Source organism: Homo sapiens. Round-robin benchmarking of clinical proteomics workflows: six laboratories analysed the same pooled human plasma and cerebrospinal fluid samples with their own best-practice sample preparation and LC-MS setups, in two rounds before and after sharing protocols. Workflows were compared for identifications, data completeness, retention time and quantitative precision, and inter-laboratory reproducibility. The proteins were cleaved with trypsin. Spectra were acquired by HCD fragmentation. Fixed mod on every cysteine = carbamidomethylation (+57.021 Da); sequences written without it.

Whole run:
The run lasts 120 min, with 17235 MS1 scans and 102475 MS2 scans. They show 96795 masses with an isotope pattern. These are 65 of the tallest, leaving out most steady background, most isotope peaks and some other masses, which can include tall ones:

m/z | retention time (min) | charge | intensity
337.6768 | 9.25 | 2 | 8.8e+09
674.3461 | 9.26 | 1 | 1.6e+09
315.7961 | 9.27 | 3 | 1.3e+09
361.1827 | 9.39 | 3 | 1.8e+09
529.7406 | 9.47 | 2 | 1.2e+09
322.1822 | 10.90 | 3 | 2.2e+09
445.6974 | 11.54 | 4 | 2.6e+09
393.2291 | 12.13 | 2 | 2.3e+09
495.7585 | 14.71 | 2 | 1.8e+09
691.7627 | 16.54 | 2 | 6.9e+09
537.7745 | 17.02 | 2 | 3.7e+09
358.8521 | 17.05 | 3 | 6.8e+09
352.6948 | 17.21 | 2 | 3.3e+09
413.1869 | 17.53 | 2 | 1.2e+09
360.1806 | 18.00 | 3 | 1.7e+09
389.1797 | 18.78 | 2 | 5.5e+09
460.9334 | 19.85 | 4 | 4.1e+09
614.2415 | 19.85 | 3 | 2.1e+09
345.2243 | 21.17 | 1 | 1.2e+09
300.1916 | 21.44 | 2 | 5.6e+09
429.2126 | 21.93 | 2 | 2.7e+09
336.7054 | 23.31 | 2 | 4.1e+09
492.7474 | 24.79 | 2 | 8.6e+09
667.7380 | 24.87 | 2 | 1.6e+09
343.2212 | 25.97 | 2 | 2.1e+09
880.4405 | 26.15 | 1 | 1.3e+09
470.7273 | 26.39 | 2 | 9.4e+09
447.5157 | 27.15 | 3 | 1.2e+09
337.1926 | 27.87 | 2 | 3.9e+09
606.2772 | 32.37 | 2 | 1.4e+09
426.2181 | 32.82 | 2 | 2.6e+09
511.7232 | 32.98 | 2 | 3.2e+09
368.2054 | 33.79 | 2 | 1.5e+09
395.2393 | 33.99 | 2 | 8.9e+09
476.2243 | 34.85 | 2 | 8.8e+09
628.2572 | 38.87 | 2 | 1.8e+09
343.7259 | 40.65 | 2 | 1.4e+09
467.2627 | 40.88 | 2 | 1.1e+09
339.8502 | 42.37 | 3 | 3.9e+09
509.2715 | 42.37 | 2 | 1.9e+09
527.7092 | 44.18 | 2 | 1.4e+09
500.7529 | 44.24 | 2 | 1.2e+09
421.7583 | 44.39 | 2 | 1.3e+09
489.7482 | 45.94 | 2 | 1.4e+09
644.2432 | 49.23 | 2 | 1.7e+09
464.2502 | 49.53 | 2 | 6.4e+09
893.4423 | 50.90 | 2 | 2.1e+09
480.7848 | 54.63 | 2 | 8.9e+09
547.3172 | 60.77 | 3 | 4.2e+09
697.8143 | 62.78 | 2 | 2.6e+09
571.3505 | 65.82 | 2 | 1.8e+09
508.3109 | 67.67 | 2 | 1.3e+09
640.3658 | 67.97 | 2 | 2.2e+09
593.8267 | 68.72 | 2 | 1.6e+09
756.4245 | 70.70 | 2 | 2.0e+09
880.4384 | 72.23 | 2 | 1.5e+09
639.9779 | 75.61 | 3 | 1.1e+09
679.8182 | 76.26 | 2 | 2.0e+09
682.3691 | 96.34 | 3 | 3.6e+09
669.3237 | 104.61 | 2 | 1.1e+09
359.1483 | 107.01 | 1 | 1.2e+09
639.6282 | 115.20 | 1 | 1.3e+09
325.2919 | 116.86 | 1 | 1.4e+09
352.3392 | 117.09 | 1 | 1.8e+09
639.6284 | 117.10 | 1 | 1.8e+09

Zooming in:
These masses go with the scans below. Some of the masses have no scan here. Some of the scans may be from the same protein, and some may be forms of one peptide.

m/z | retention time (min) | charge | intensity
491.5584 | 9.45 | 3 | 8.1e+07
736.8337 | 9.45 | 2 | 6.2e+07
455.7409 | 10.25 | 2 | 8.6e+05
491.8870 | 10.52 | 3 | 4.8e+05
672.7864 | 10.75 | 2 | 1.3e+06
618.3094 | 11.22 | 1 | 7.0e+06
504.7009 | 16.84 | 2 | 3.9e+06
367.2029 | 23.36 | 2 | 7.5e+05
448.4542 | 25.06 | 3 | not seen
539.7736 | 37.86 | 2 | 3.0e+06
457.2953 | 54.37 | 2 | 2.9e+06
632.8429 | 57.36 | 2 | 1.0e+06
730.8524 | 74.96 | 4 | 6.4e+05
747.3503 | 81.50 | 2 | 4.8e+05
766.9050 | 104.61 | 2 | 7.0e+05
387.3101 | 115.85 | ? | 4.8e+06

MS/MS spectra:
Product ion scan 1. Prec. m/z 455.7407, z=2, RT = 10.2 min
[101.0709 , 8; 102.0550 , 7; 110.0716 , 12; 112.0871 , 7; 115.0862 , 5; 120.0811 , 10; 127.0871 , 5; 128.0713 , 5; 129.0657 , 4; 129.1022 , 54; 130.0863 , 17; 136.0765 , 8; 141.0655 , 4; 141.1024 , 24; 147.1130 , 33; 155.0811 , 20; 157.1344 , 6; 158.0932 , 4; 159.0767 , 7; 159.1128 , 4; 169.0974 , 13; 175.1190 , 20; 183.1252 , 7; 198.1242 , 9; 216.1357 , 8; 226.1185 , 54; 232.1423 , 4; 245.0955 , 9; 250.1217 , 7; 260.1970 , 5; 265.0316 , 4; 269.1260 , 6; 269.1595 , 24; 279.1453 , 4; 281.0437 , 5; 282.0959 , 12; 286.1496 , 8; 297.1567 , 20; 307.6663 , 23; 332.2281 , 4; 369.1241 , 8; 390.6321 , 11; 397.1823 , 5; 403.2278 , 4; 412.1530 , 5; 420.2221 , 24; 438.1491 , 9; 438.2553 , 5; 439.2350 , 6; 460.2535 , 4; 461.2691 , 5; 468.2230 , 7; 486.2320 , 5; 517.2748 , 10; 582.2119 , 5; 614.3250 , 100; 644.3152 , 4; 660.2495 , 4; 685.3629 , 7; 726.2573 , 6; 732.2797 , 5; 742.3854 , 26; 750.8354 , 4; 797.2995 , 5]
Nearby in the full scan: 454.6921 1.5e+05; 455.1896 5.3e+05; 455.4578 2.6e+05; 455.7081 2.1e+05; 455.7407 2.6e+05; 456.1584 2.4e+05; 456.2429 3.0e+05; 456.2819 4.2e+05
Ranked matches:
  APGAPGGGQAK: very high
Protein: Divergent protein kinase domain 1C (DIPK1C, Q0P6D2)
Annotated peaks: [(147.1130, "y1"), (403.2278, "y4"), (460.2535, "y5"), (517.2748, "y6"), (614.3250, "y7"), (307.6663, "y7(2+)"), (685.3629, "y8"), (742.3854, "y9"), (420.2221, "y10(2+)"), (169.0974, "b2"), (226.1185, "b3"), (297.1567, "b4"), (129.1022, "y1-H2O"), (130.0863, "y1-NH3"), (279.1453, "b4-H2O"), (141.1024, "a2"), (198.1242, "a3"), (269.1595, "a4"), (127.0871, "PG-CO internal"), (129.0657, "GA internal"), (155.0811, "PG internal"), (269.1260, "PGGG internal"), (397.1823, "PGGGQ internal"), (468.2230, "PGGGQA internal"), (101.0709, "Q immonium")]

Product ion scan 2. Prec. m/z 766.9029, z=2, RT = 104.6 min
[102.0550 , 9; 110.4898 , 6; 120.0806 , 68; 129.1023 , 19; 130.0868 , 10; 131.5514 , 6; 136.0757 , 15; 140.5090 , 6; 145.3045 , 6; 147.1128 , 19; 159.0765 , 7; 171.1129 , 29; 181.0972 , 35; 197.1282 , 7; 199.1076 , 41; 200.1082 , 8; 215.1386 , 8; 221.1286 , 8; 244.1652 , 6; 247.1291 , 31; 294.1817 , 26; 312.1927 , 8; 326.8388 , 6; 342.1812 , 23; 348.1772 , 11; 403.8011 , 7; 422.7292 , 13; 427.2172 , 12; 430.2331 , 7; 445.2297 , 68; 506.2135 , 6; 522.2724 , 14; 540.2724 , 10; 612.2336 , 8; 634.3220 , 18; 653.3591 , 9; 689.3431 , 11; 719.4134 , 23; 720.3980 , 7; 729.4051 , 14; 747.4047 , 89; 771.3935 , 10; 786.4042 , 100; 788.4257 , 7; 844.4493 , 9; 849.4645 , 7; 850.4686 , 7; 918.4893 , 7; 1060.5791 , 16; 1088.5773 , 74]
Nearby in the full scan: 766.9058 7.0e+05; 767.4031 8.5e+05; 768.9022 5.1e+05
Ranked matches:
  KSDVGFLPPFPTLD: very high
Protein: Afamin (AFM, P43652)
Annotated peaks: [(247.1291, "y2"), (348.1772, "y3"), (445.2297, "y4"), (786.4042, "y7"), (430.2331, "b4"), (634.3220, "b6"), (747.4047, "b7"), (844.4493, "b8"), (422.7292, "b8(2+)"), (1088.5773, "b10"), (427.2172, "y4-H2O"), (199.1076, "b2-NH3"), (719.4134, "a7"), (1060.5791, "a10"), (197.1282, "TL-H2O internal"), (215.1386, "TL internal"), (294.1817, "PTL-H2O internal"), (312.1927, "PTL internal"), (342.1812, "PPF internal"), (120.0806, "F immonium")]

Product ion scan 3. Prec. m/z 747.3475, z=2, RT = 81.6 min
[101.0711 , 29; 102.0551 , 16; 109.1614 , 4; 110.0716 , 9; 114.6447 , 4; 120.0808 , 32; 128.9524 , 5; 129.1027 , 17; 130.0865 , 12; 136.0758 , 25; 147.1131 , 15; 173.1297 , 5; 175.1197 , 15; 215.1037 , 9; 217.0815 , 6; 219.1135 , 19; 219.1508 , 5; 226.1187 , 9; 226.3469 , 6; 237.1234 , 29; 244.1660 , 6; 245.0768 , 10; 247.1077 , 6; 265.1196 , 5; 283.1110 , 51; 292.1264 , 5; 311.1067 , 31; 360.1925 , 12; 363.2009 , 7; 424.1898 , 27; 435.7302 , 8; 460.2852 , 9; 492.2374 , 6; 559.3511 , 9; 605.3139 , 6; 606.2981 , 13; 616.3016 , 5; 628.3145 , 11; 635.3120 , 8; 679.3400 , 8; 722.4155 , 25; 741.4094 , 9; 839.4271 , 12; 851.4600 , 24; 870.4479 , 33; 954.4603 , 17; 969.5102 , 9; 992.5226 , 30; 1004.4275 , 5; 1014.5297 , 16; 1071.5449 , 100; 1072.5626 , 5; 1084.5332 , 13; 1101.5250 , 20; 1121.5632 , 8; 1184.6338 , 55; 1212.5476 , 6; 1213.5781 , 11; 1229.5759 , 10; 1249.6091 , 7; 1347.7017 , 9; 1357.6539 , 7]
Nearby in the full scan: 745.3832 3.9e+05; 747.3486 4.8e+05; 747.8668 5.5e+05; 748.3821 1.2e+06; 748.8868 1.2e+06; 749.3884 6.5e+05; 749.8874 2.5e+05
Ranked matches:
  TYQFDSFLESTR: very high
Protein: Adhesion G protein-coupled receptor B1 (ADGRB1, O14514)
Annotated peaks: [(175.1197, "y1"), (363.2009, "y3"), (492.2374, "y4"), (839.4271, "y7"), (954.4603, "y8"), (1101.5250, "y9"), (1229.5759, "y10"), (265.1196, "b2"), (1212.5476, "y10-NH3"), (606.2981, "y10-H2O(2+)"), (247.1077, "b2-H2O"), (237.1234, "a2"), (101.0711, "Q immonium"), (102.0551, "E immonium"), (120.0808, "F immonium"), (136.0758, "Y immonium")]
Likely co-fragmented peptide: M[+15.9949]YLGYEYVTAIR, 2+, precursor 747.87. Ions: b2 311.1067, b3 424.1898, y7 851.4600, y8 1014.5297, y9 1071.5449, y10 1184.6338, y11 1347.7017

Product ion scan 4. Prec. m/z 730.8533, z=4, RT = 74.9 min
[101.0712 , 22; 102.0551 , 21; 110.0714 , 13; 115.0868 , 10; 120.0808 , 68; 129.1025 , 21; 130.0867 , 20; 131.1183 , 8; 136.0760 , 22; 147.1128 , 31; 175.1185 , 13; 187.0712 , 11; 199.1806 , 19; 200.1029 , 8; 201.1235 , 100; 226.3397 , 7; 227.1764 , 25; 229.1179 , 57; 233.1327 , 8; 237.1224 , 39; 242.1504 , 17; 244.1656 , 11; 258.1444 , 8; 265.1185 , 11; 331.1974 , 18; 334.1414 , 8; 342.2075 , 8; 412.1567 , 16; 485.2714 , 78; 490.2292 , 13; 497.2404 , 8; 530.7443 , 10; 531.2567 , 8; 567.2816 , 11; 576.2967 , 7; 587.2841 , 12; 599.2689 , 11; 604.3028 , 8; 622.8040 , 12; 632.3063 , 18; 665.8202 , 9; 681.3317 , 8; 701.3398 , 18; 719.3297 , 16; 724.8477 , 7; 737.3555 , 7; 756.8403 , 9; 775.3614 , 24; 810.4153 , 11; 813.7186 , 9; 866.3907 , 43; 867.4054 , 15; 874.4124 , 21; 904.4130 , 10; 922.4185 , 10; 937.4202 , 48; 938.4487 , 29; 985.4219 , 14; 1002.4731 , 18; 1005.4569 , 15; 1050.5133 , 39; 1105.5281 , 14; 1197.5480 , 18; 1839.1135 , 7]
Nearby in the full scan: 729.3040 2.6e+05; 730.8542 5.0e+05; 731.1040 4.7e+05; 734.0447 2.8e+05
Ranked matches:
  DLLGQQPHSEPGAAAFGELQNQM[+15.9949]PGPSK: very high
Protein: Receptor-type tyrosine-protein phosphatase N2 (PTPRN2, Q92932)
Annotated peaks: [(147.1128, "y1"), (331.1974, "y3"), (485.2714, "y5"), (632.3063, "y6"), (874.4124, "y8"), (1002.4731, "y9"), (622.8040, "y11(2+)"), (724.8477, "y13(2+)"), (1197.5480, "y23(2+)"), (229.1179, "b2"), (342.2075, "b3"), (1105.5281, "b10"), (665.8202, "b13(2+)"), (701.3398, "b14(2+)"), (129.1025, "y1-H2O"), (130.0867, "y1-NH3"), (810.4153, "y8-CH4SO"), (201.1235, "a2"), (187.0712, "GE internal"), (199.1806, "LL-CO internal"), (200.1029, "GAA internal"), (227.1764, "LL internal"), (242.1504, "LQ internal"), (334.1414, "FGE internal"), (101.0712, "Q immonium"), (102.0551, "E immonium"), (110.0714, "H immonium"), (120.0808, "F immonium")]
Likely co-fragmented peptide: TYM[+15.9949]LAFDVNDEK, 2+, precursor 731.33. Ions: b2 265.1185, b3 412.1567, y7 866.3907, y8 937.4202, y9 1050.5133

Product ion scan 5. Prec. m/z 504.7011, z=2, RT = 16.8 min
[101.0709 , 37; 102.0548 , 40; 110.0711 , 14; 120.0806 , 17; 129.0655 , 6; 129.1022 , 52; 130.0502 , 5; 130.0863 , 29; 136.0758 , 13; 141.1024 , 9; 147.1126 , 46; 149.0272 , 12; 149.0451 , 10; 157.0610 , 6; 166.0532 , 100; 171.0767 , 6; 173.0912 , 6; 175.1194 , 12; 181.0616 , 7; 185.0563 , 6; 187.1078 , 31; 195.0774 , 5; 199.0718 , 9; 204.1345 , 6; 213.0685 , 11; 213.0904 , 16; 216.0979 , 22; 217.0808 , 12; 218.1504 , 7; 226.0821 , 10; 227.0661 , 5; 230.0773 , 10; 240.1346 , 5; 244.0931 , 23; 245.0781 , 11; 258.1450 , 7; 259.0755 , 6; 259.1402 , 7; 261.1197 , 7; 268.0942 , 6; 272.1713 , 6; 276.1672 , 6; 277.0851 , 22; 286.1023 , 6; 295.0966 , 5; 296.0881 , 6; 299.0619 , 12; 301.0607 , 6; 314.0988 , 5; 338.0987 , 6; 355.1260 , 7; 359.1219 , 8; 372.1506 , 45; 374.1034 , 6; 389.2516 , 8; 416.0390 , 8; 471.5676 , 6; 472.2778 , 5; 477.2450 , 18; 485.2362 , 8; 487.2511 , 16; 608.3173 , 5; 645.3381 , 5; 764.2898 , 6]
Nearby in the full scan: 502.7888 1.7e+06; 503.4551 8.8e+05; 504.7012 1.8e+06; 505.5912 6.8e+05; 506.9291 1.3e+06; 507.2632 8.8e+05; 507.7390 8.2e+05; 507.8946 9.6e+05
Ranked matches:
  NEQINDEM[+15.9949]: very high
Protein: Secretogranin-2 (SCG2, P13521)
Annotated peaks: [(166.0532, "y1"), (295.0966, "y2"), (244.0931, "b2"), (372.1506, "b3"), (485.2362, "b4"), (277.0851, "y2-H2O"), (226.0821, "b2-H2O"), (227.0661, "b2-NH3"), (355.1260, "b3-NH3"), (216.0979, "a2"), (359.1219, "NDE internal"), (101.0709, "Q immonium"), (102.0548, "E immonium")]

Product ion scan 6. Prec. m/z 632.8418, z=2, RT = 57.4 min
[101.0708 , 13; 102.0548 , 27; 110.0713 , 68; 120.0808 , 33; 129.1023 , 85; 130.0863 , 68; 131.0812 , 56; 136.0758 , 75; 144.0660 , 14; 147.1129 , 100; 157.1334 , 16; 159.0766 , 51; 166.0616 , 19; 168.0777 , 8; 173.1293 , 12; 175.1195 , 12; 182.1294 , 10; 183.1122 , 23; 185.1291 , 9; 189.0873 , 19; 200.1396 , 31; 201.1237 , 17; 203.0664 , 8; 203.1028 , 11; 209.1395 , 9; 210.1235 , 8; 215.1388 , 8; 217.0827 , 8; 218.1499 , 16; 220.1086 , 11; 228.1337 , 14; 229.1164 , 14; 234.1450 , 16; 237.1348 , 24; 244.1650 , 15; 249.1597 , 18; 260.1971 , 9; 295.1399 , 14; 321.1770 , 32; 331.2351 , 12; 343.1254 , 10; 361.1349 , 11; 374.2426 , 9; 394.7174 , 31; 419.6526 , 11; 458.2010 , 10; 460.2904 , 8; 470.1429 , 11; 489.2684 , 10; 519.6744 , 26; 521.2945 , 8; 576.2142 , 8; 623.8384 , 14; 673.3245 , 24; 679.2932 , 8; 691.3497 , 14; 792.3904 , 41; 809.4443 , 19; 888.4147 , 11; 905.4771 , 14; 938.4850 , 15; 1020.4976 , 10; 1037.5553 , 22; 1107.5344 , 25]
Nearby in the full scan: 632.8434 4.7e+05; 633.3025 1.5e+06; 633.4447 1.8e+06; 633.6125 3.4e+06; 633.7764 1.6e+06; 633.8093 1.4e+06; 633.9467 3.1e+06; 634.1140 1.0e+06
Ranked matches:
  QVVESAYEVIK: moderate
Protein: L-lactate dehydrogenase A chain (LDHA, P00338), if the peptide is right
Annotated peaks: [(147.1129, "y1"), (260.1971, "y2"), (809.4443, "y7"), (938.4850, "y8"), (1037.5553, "y9"), (228.1337, "b2"), (129.1023, "y1-H2O"), (130.0863, "y1-NH3"), (210.1235, "b2-H2O"), (888.4147, "b8-H2O"), (101.0708, "a1"), (200.1396, "a2"), (623.8384, "p-H2O(2+)"), (102.0548, "E immonium"), (136.0758, "Y immonium")]

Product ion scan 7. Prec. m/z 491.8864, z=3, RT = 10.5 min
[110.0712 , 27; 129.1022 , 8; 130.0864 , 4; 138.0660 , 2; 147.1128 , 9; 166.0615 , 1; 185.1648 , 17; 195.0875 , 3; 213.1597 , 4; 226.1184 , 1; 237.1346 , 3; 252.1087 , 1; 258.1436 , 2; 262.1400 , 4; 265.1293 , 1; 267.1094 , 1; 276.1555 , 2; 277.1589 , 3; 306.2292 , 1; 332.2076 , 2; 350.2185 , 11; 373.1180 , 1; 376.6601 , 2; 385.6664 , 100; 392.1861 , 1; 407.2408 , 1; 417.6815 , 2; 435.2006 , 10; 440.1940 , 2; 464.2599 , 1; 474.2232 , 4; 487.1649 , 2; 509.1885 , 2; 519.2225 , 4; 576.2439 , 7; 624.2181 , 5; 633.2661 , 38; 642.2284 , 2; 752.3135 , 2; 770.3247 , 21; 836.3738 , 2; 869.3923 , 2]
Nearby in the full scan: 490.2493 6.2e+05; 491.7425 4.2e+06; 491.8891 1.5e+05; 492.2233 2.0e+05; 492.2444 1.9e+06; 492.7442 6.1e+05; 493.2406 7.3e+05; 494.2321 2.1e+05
Ranked matches:
  EHLN[+0.9840]QGSSQETDK: very low
  EHLNQ[+0.9840]GSSQETDK: very low
  EHLNQGSSQ[+0.9840]ETDK: very low
Protein: Secretogranin-2 (SCG2, P13521), if the peptide is right
Annotated peaks, assuming the first: [(147.1128, "y1"), (262.1400, "y2"), (267.1094, "b2"), (129.1022, "y1-H2O"), (130.0864, "y1-NH3"), (474.2232, "y4-H2O"), (417.6815, "y8-NH3(2+)"), (110.0712, "H immonium")]

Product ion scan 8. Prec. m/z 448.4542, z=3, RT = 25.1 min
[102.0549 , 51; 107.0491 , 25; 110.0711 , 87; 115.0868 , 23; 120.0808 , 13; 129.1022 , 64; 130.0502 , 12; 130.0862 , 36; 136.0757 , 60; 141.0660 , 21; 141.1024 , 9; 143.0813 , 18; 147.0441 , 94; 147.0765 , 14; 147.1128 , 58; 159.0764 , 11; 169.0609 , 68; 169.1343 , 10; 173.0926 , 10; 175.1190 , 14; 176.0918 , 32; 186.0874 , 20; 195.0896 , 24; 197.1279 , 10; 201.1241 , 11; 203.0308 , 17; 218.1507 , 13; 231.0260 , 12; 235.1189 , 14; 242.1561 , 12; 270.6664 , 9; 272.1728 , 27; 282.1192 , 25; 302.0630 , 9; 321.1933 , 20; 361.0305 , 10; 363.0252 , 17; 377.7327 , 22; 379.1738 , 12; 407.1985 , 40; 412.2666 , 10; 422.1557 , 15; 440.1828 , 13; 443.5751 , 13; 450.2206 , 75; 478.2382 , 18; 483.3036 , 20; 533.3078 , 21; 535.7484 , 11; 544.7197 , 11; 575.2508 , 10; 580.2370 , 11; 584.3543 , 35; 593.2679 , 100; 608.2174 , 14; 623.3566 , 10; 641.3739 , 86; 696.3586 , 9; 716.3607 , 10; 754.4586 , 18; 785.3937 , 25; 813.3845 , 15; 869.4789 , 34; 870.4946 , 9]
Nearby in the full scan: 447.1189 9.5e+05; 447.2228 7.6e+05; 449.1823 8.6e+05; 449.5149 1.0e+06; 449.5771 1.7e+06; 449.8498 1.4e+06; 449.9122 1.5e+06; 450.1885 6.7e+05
Ranked matches: not identified

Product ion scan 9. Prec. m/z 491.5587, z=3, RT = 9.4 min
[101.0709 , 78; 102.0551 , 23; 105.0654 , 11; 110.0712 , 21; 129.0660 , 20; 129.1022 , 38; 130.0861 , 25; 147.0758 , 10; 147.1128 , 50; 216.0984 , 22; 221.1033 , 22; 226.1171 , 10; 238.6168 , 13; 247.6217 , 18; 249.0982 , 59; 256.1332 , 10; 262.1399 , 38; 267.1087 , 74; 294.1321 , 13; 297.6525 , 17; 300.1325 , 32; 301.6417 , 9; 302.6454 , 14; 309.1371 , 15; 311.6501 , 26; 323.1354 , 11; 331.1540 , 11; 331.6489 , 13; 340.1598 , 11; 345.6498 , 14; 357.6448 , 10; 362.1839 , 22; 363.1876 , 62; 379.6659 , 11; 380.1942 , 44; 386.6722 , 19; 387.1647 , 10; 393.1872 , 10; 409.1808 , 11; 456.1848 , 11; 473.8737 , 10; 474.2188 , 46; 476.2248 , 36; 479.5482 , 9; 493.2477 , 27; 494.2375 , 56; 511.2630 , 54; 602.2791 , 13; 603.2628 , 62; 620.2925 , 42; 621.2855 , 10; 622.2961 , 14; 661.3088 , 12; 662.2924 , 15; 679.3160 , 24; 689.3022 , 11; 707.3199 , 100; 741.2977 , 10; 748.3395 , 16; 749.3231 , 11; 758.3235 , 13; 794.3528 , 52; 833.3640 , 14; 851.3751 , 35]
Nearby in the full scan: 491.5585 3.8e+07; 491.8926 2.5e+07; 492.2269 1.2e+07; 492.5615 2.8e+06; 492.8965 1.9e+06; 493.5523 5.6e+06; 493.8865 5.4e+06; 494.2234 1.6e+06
Ranked matches:
  EHLNQGSSQETDK: very high
Protein: Secretogranin-2 (SCG2, P13521)
Annotated peaks: [(147.1128, "y1"), (262.1399, "y2"), (363.1876, "y3"), (620.2925, "y5"), (707.3199, "y6"), (794.3528, "y7"), (851.3751, "y8"), (267.1087, "b2"), (380.1942, "b3"), (494.2375, "b4"), (247.6217, "b4(2+)"), (622.2961, "b5"), (311.6501, "b5(2+)"), (679.3160, "b6"), (340.1598, "b6(2+)"), (129.1022, "y1-H2O"), (130.0861, "y1-NH3"), (474.2188, "y4-H2O"), (602.2791, "y5-H2O"), (603.2628, "y5-NH3"), (301.6417, "y5-H2O(2+)"), (345.6498, "y6-NH3(2+)"), (833.3640, "y8-H2O"), (249.0982, "b2-H2O"), (362.1839, "b3-H2O"), (476.2248, "b4-H2O"), (238.6168, "b4-H2O(2+)"), (302.6454, "b5-H2O(2+)"), (661.3088, "b6-H2O"), (662.2924, "b6-NH3"), (331.1540, "b6-H2O(2+)"), (331.6489, "b6-NH3(2+)"), (748.3395, "b7-H2O"), (749.3231, "b7-NH3"), (102.0551, "a1"), (216.0984, "SQ internal"), (300.1325, "NQG internal"), (387.1647, "NQGS internal"), (101.0709, "Q immonium"), (110.0712, "H immonium")]

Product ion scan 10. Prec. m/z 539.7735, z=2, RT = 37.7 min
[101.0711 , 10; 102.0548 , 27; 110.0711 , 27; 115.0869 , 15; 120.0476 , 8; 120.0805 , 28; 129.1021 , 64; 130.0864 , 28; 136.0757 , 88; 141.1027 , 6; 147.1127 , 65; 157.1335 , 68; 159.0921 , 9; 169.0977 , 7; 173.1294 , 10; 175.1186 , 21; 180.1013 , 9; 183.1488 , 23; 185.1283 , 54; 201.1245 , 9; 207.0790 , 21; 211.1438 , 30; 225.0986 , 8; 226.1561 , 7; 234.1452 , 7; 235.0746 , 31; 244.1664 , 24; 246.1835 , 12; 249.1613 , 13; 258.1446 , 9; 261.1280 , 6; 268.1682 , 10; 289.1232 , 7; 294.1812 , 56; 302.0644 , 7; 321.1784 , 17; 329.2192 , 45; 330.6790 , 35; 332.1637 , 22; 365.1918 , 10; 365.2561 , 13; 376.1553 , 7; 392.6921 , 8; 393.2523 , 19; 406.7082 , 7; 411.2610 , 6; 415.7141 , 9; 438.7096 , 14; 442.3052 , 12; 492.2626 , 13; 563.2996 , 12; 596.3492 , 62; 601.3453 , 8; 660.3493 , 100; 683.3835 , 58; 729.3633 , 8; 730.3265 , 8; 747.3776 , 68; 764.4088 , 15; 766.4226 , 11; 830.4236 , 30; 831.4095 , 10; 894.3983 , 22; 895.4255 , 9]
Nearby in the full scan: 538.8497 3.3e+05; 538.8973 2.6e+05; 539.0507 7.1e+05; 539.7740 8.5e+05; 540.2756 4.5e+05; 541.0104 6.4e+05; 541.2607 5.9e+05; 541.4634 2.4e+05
Ranked matches:
  ALM[+15.9949]SPAGM[+15.9949]LR: very high
Protein: ICOS ligand (ICOSLG, O75144)
Annotated peaks: [(175.1186, "y1"), (492.2626, "y4"), (563.2996, "y5"), (660.3493, "y6"), (330.6790, "y6(2+)"), (747.3776, "y7"), (185.1283, "b2"), (332.1637, "b3"), (596.3492, "y6-CH4SO"), (683.3835, "y7-CH4SO"), (729.3633, "y7-H2O"), (365.1918, "y7-H2O(2+)"), (830.4236, "y8-CH4SO"), (438.7096, "y8-H2O(2+)"), (157.1335, "a2")]

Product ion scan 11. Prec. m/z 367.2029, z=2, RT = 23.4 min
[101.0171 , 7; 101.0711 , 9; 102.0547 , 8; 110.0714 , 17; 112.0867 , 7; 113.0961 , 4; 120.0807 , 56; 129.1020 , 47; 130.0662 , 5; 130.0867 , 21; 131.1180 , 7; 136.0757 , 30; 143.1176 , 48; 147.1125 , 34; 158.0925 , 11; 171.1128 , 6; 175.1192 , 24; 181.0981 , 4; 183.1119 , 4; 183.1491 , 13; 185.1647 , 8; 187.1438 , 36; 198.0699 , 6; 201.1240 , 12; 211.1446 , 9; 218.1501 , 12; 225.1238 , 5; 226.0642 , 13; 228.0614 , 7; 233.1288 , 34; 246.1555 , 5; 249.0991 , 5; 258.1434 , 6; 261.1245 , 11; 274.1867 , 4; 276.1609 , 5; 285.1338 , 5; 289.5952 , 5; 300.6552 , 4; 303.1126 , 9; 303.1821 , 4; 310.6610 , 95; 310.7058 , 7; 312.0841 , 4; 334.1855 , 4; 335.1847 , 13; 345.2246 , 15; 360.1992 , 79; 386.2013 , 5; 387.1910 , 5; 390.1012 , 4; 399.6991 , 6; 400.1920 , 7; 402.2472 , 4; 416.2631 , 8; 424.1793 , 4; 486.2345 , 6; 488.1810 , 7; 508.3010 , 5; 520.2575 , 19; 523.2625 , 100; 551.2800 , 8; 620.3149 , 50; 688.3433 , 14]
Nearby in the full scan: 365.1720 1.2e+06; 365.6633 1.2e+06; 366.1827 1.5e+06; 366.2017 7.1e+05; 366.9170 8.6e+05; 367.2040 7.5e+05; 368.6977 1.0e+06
Ranked matches:
  LPYGAGR: very high
Protein: Secretogranin-2 (SCG2, P13521)
Annotated peaks: [(175.1192, "y1"), (360.1992, "y4"), (523.2625, "y5"), (620.3149, "y6"), (310.6610, "y6(2+)"), (211.1446, "b2"), (158.0925, "y1-NH3"), (183.1491, "a2"), (112.0867, "R-NH3 immonium"), (136.0757, "Y immonium")]

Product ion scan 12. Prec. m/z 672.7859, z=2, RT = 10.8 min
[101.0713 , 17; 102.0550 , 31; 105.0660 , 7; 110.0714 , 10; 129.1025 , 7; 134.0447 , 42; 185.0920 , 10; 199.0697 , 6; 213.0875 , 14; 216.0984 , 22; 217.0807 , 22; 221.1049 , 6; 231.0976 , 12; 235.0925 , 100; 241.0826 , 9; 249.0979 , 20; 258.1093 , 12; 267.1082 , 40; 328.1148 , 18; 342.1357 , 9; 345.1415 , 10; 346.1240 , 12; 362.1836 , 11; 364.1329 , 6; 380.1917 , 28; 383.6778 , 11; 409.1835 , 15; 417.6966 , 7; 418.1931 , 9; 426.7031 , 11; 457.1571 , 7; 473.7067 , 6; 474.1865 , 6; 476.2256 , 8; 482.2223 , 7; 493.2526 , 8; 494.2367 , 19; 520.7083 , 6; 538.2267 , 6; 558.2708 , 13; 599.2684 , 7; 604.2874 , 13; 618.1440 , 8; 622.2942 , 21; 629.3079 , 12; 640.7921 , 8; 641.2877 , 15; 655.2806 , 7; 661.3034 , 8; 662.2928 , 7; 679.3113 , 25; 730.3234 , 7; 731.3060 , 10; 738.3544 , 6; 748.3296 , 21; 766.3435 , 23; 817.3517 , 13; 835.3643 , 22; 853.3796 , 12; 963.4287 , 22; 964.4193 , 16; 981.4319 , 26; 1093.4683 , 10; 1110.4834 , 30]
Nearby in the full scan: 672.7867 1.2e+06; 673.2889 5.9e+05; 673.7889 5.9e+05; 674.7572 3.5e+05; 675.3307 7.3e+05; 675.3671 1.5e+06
Relative to scan 9, this peptide measures about 128.10 Da lighter. The peaks in common include that scan's b2, b3, b4, b5 and b6. Shifted by that mass: that scan's y2 to 134.0447 (y1 here), y3 to 235.0925 (y2 here).
Ranked matches:
  EHLNQGSSQETD: very high
Protein: Secretogranin-2 (SCG2, P13521)
Annotated peaks: [(134.0447, "y1"), (235.0925, "y2"), (364.1329, "y3"), (267.1082, "b2"), (380.1917, "b3"), (494.2367, "b4"), (622.2942, "b5"), (679.3113, "b6"), (766.3435, "b7"), (383.6778, "b7(2+)"), (853.3796, "b8"), (981.4319, "b9"), (1110.4834, "b10"), (217.0807, "y2-H2O"), (346.1240, "y3-H2O"), (474.1865, "y4-H2O"), (599.2684, "y11-H2O(2+)"), (249.0979, "b2-H2O"), (362.1836, "b3-H2O"), (476.2256, "b4-H2O"), (604.2874, "b5-H2O"), (661.3034, "b6-H2O"), (662.2928, "b6-NH3"), (748.3296, "b7-H2O"), (835.3643, "b8-H2O"), (418.1931, "b8-H2O(2+)"), (963.4287, "b9-H2O"), (964.4193, "b9-NH3"), (482.2223, "b9-H2O(2+)"), (1093.4683, "b10-NH3"), (102.0550, "a1"), (738.3544, "a7"), (213.0875, "ET-H2O internal"), (216.0984, "SQ internal"), (231.0976, "ET internal"), (258.1093, "QE internal"), (345.1415, "SQE internal"), (493.2526, "HLNQ internal"), (101.0713, "Q immonium"), (110.0714, "H immonium")]

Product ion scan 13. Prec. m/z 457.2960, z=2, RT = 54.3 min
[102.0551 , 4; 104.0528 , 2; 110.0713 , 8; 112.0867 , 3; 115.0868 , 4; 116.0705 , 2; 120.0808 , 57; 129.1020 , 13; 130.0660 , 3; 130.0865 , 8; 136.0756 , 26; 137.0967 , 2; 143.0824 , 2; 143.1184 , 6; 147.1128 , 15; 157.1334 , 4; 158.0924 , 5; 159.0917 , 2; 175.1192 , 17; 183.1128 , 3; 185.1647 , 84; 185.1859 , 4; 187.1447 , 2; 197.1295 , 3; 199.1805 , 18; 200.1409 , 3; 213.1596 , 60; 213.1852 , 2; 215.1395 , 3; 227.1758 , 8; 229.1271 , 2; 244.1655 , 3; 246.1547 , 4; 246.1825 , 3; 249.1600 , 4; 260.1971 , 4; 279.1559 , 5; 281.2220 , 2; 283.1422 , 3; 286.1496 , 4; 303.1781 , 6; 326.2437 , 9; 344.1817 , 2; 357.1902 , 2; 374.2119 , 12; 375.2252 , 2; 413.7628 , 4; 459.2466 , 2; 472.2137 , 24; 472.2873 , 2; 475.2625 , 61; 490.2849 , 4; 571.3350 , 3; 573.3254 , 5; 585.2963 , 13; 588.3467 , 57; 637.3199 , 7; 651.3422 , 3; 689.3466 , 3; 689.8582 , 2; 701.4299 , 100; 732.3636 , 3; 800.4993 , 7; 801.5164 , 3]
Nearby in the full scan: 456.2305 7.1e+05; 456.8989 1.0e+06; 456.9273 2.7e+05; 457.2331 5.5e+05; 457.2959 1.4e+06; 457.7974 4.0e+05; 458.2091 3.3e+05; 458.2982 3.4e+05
Ranked matches:
  LVIITAGAR: very high
Protein: L-lactate dehydrogenase A chain (LDHA, P00338) (or a close relative)
Annotated peaks: [(175.1192, "y1"), (246.1547, "y2"), (303.1781, "y3"), (374.2119, "y4"), (475.2625, "y5"), (588.3467, "y6"), (701.4299, "y7"), (800.4993, "y8"), (213.1596, "b2"), (326.2437, "b3"), (158.0924, "y1-NH3"), (229.1271, "y2-NH3"), (286.1496, "y3-NH3"), (357.1902, "y4-NH3"), (185.1647, "a2"), (187.1447, "IT-CO internal"), (197.1295, "IT-H2O internal"), (199.1805, "II-CO internal"), (215.1395, "IT internal"), (227.1758, "II internal"), (112.0867, "R-NH3 immonium")]

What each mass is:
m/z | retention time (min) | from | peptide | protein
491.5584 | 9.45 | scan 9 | EHLNQGSSQETDK | SCG2
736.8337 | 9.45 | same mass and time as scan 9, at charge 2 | EHLNQGSSQETDK | SCG2
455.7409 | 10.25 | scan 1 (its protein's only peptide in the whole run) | APGAPGGGQAK | DIPK1C (rests on one peptide)
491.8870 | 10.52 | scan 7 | EHLN[+0.9840]QGSSQETDK (only a guess) | SCG2, if the peptide is right
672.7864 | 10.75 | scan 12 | EHLNQGSSQETD | SCG2
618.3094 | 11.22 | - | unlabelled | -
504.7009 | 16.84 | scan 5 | NEQINDEM[+15.9949] | SCG2
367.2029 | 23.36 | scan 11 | LPYGAGR | SCG2
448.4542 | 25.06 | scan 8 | unlabelled | -
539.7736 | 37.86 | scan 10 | ALM[+15.9949]SPAGM[+15.9949]LR | ICOSLG
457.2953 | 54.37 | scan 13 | LVIITAGAR | LDHA (or a close relative)
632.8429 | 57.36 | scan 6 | QVVESAYEVIK (uncertain) | LDHA, if the peptide is right
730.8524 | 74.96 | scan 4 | DLLGQQPHSEPGAAAFGELQNQM[+15.9949]PGPSK | PTPRN2
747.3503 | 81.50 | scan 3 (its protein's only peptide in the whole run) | TYQFDSFLESTR | ADGRB1 (rests on one peptide)
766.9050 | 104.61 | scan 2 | KSDVGFLPPFPTLD | AFM
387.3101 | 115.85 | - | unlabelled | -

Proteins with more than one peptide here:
- Scans 5, 9, 11 and 12: 4 peptides of Secretogranin-2 (SCG2, P13521). These scans cover residues 275-282, 466-472 and 549-561 of its 617 residues. Scan 7 may belong here too.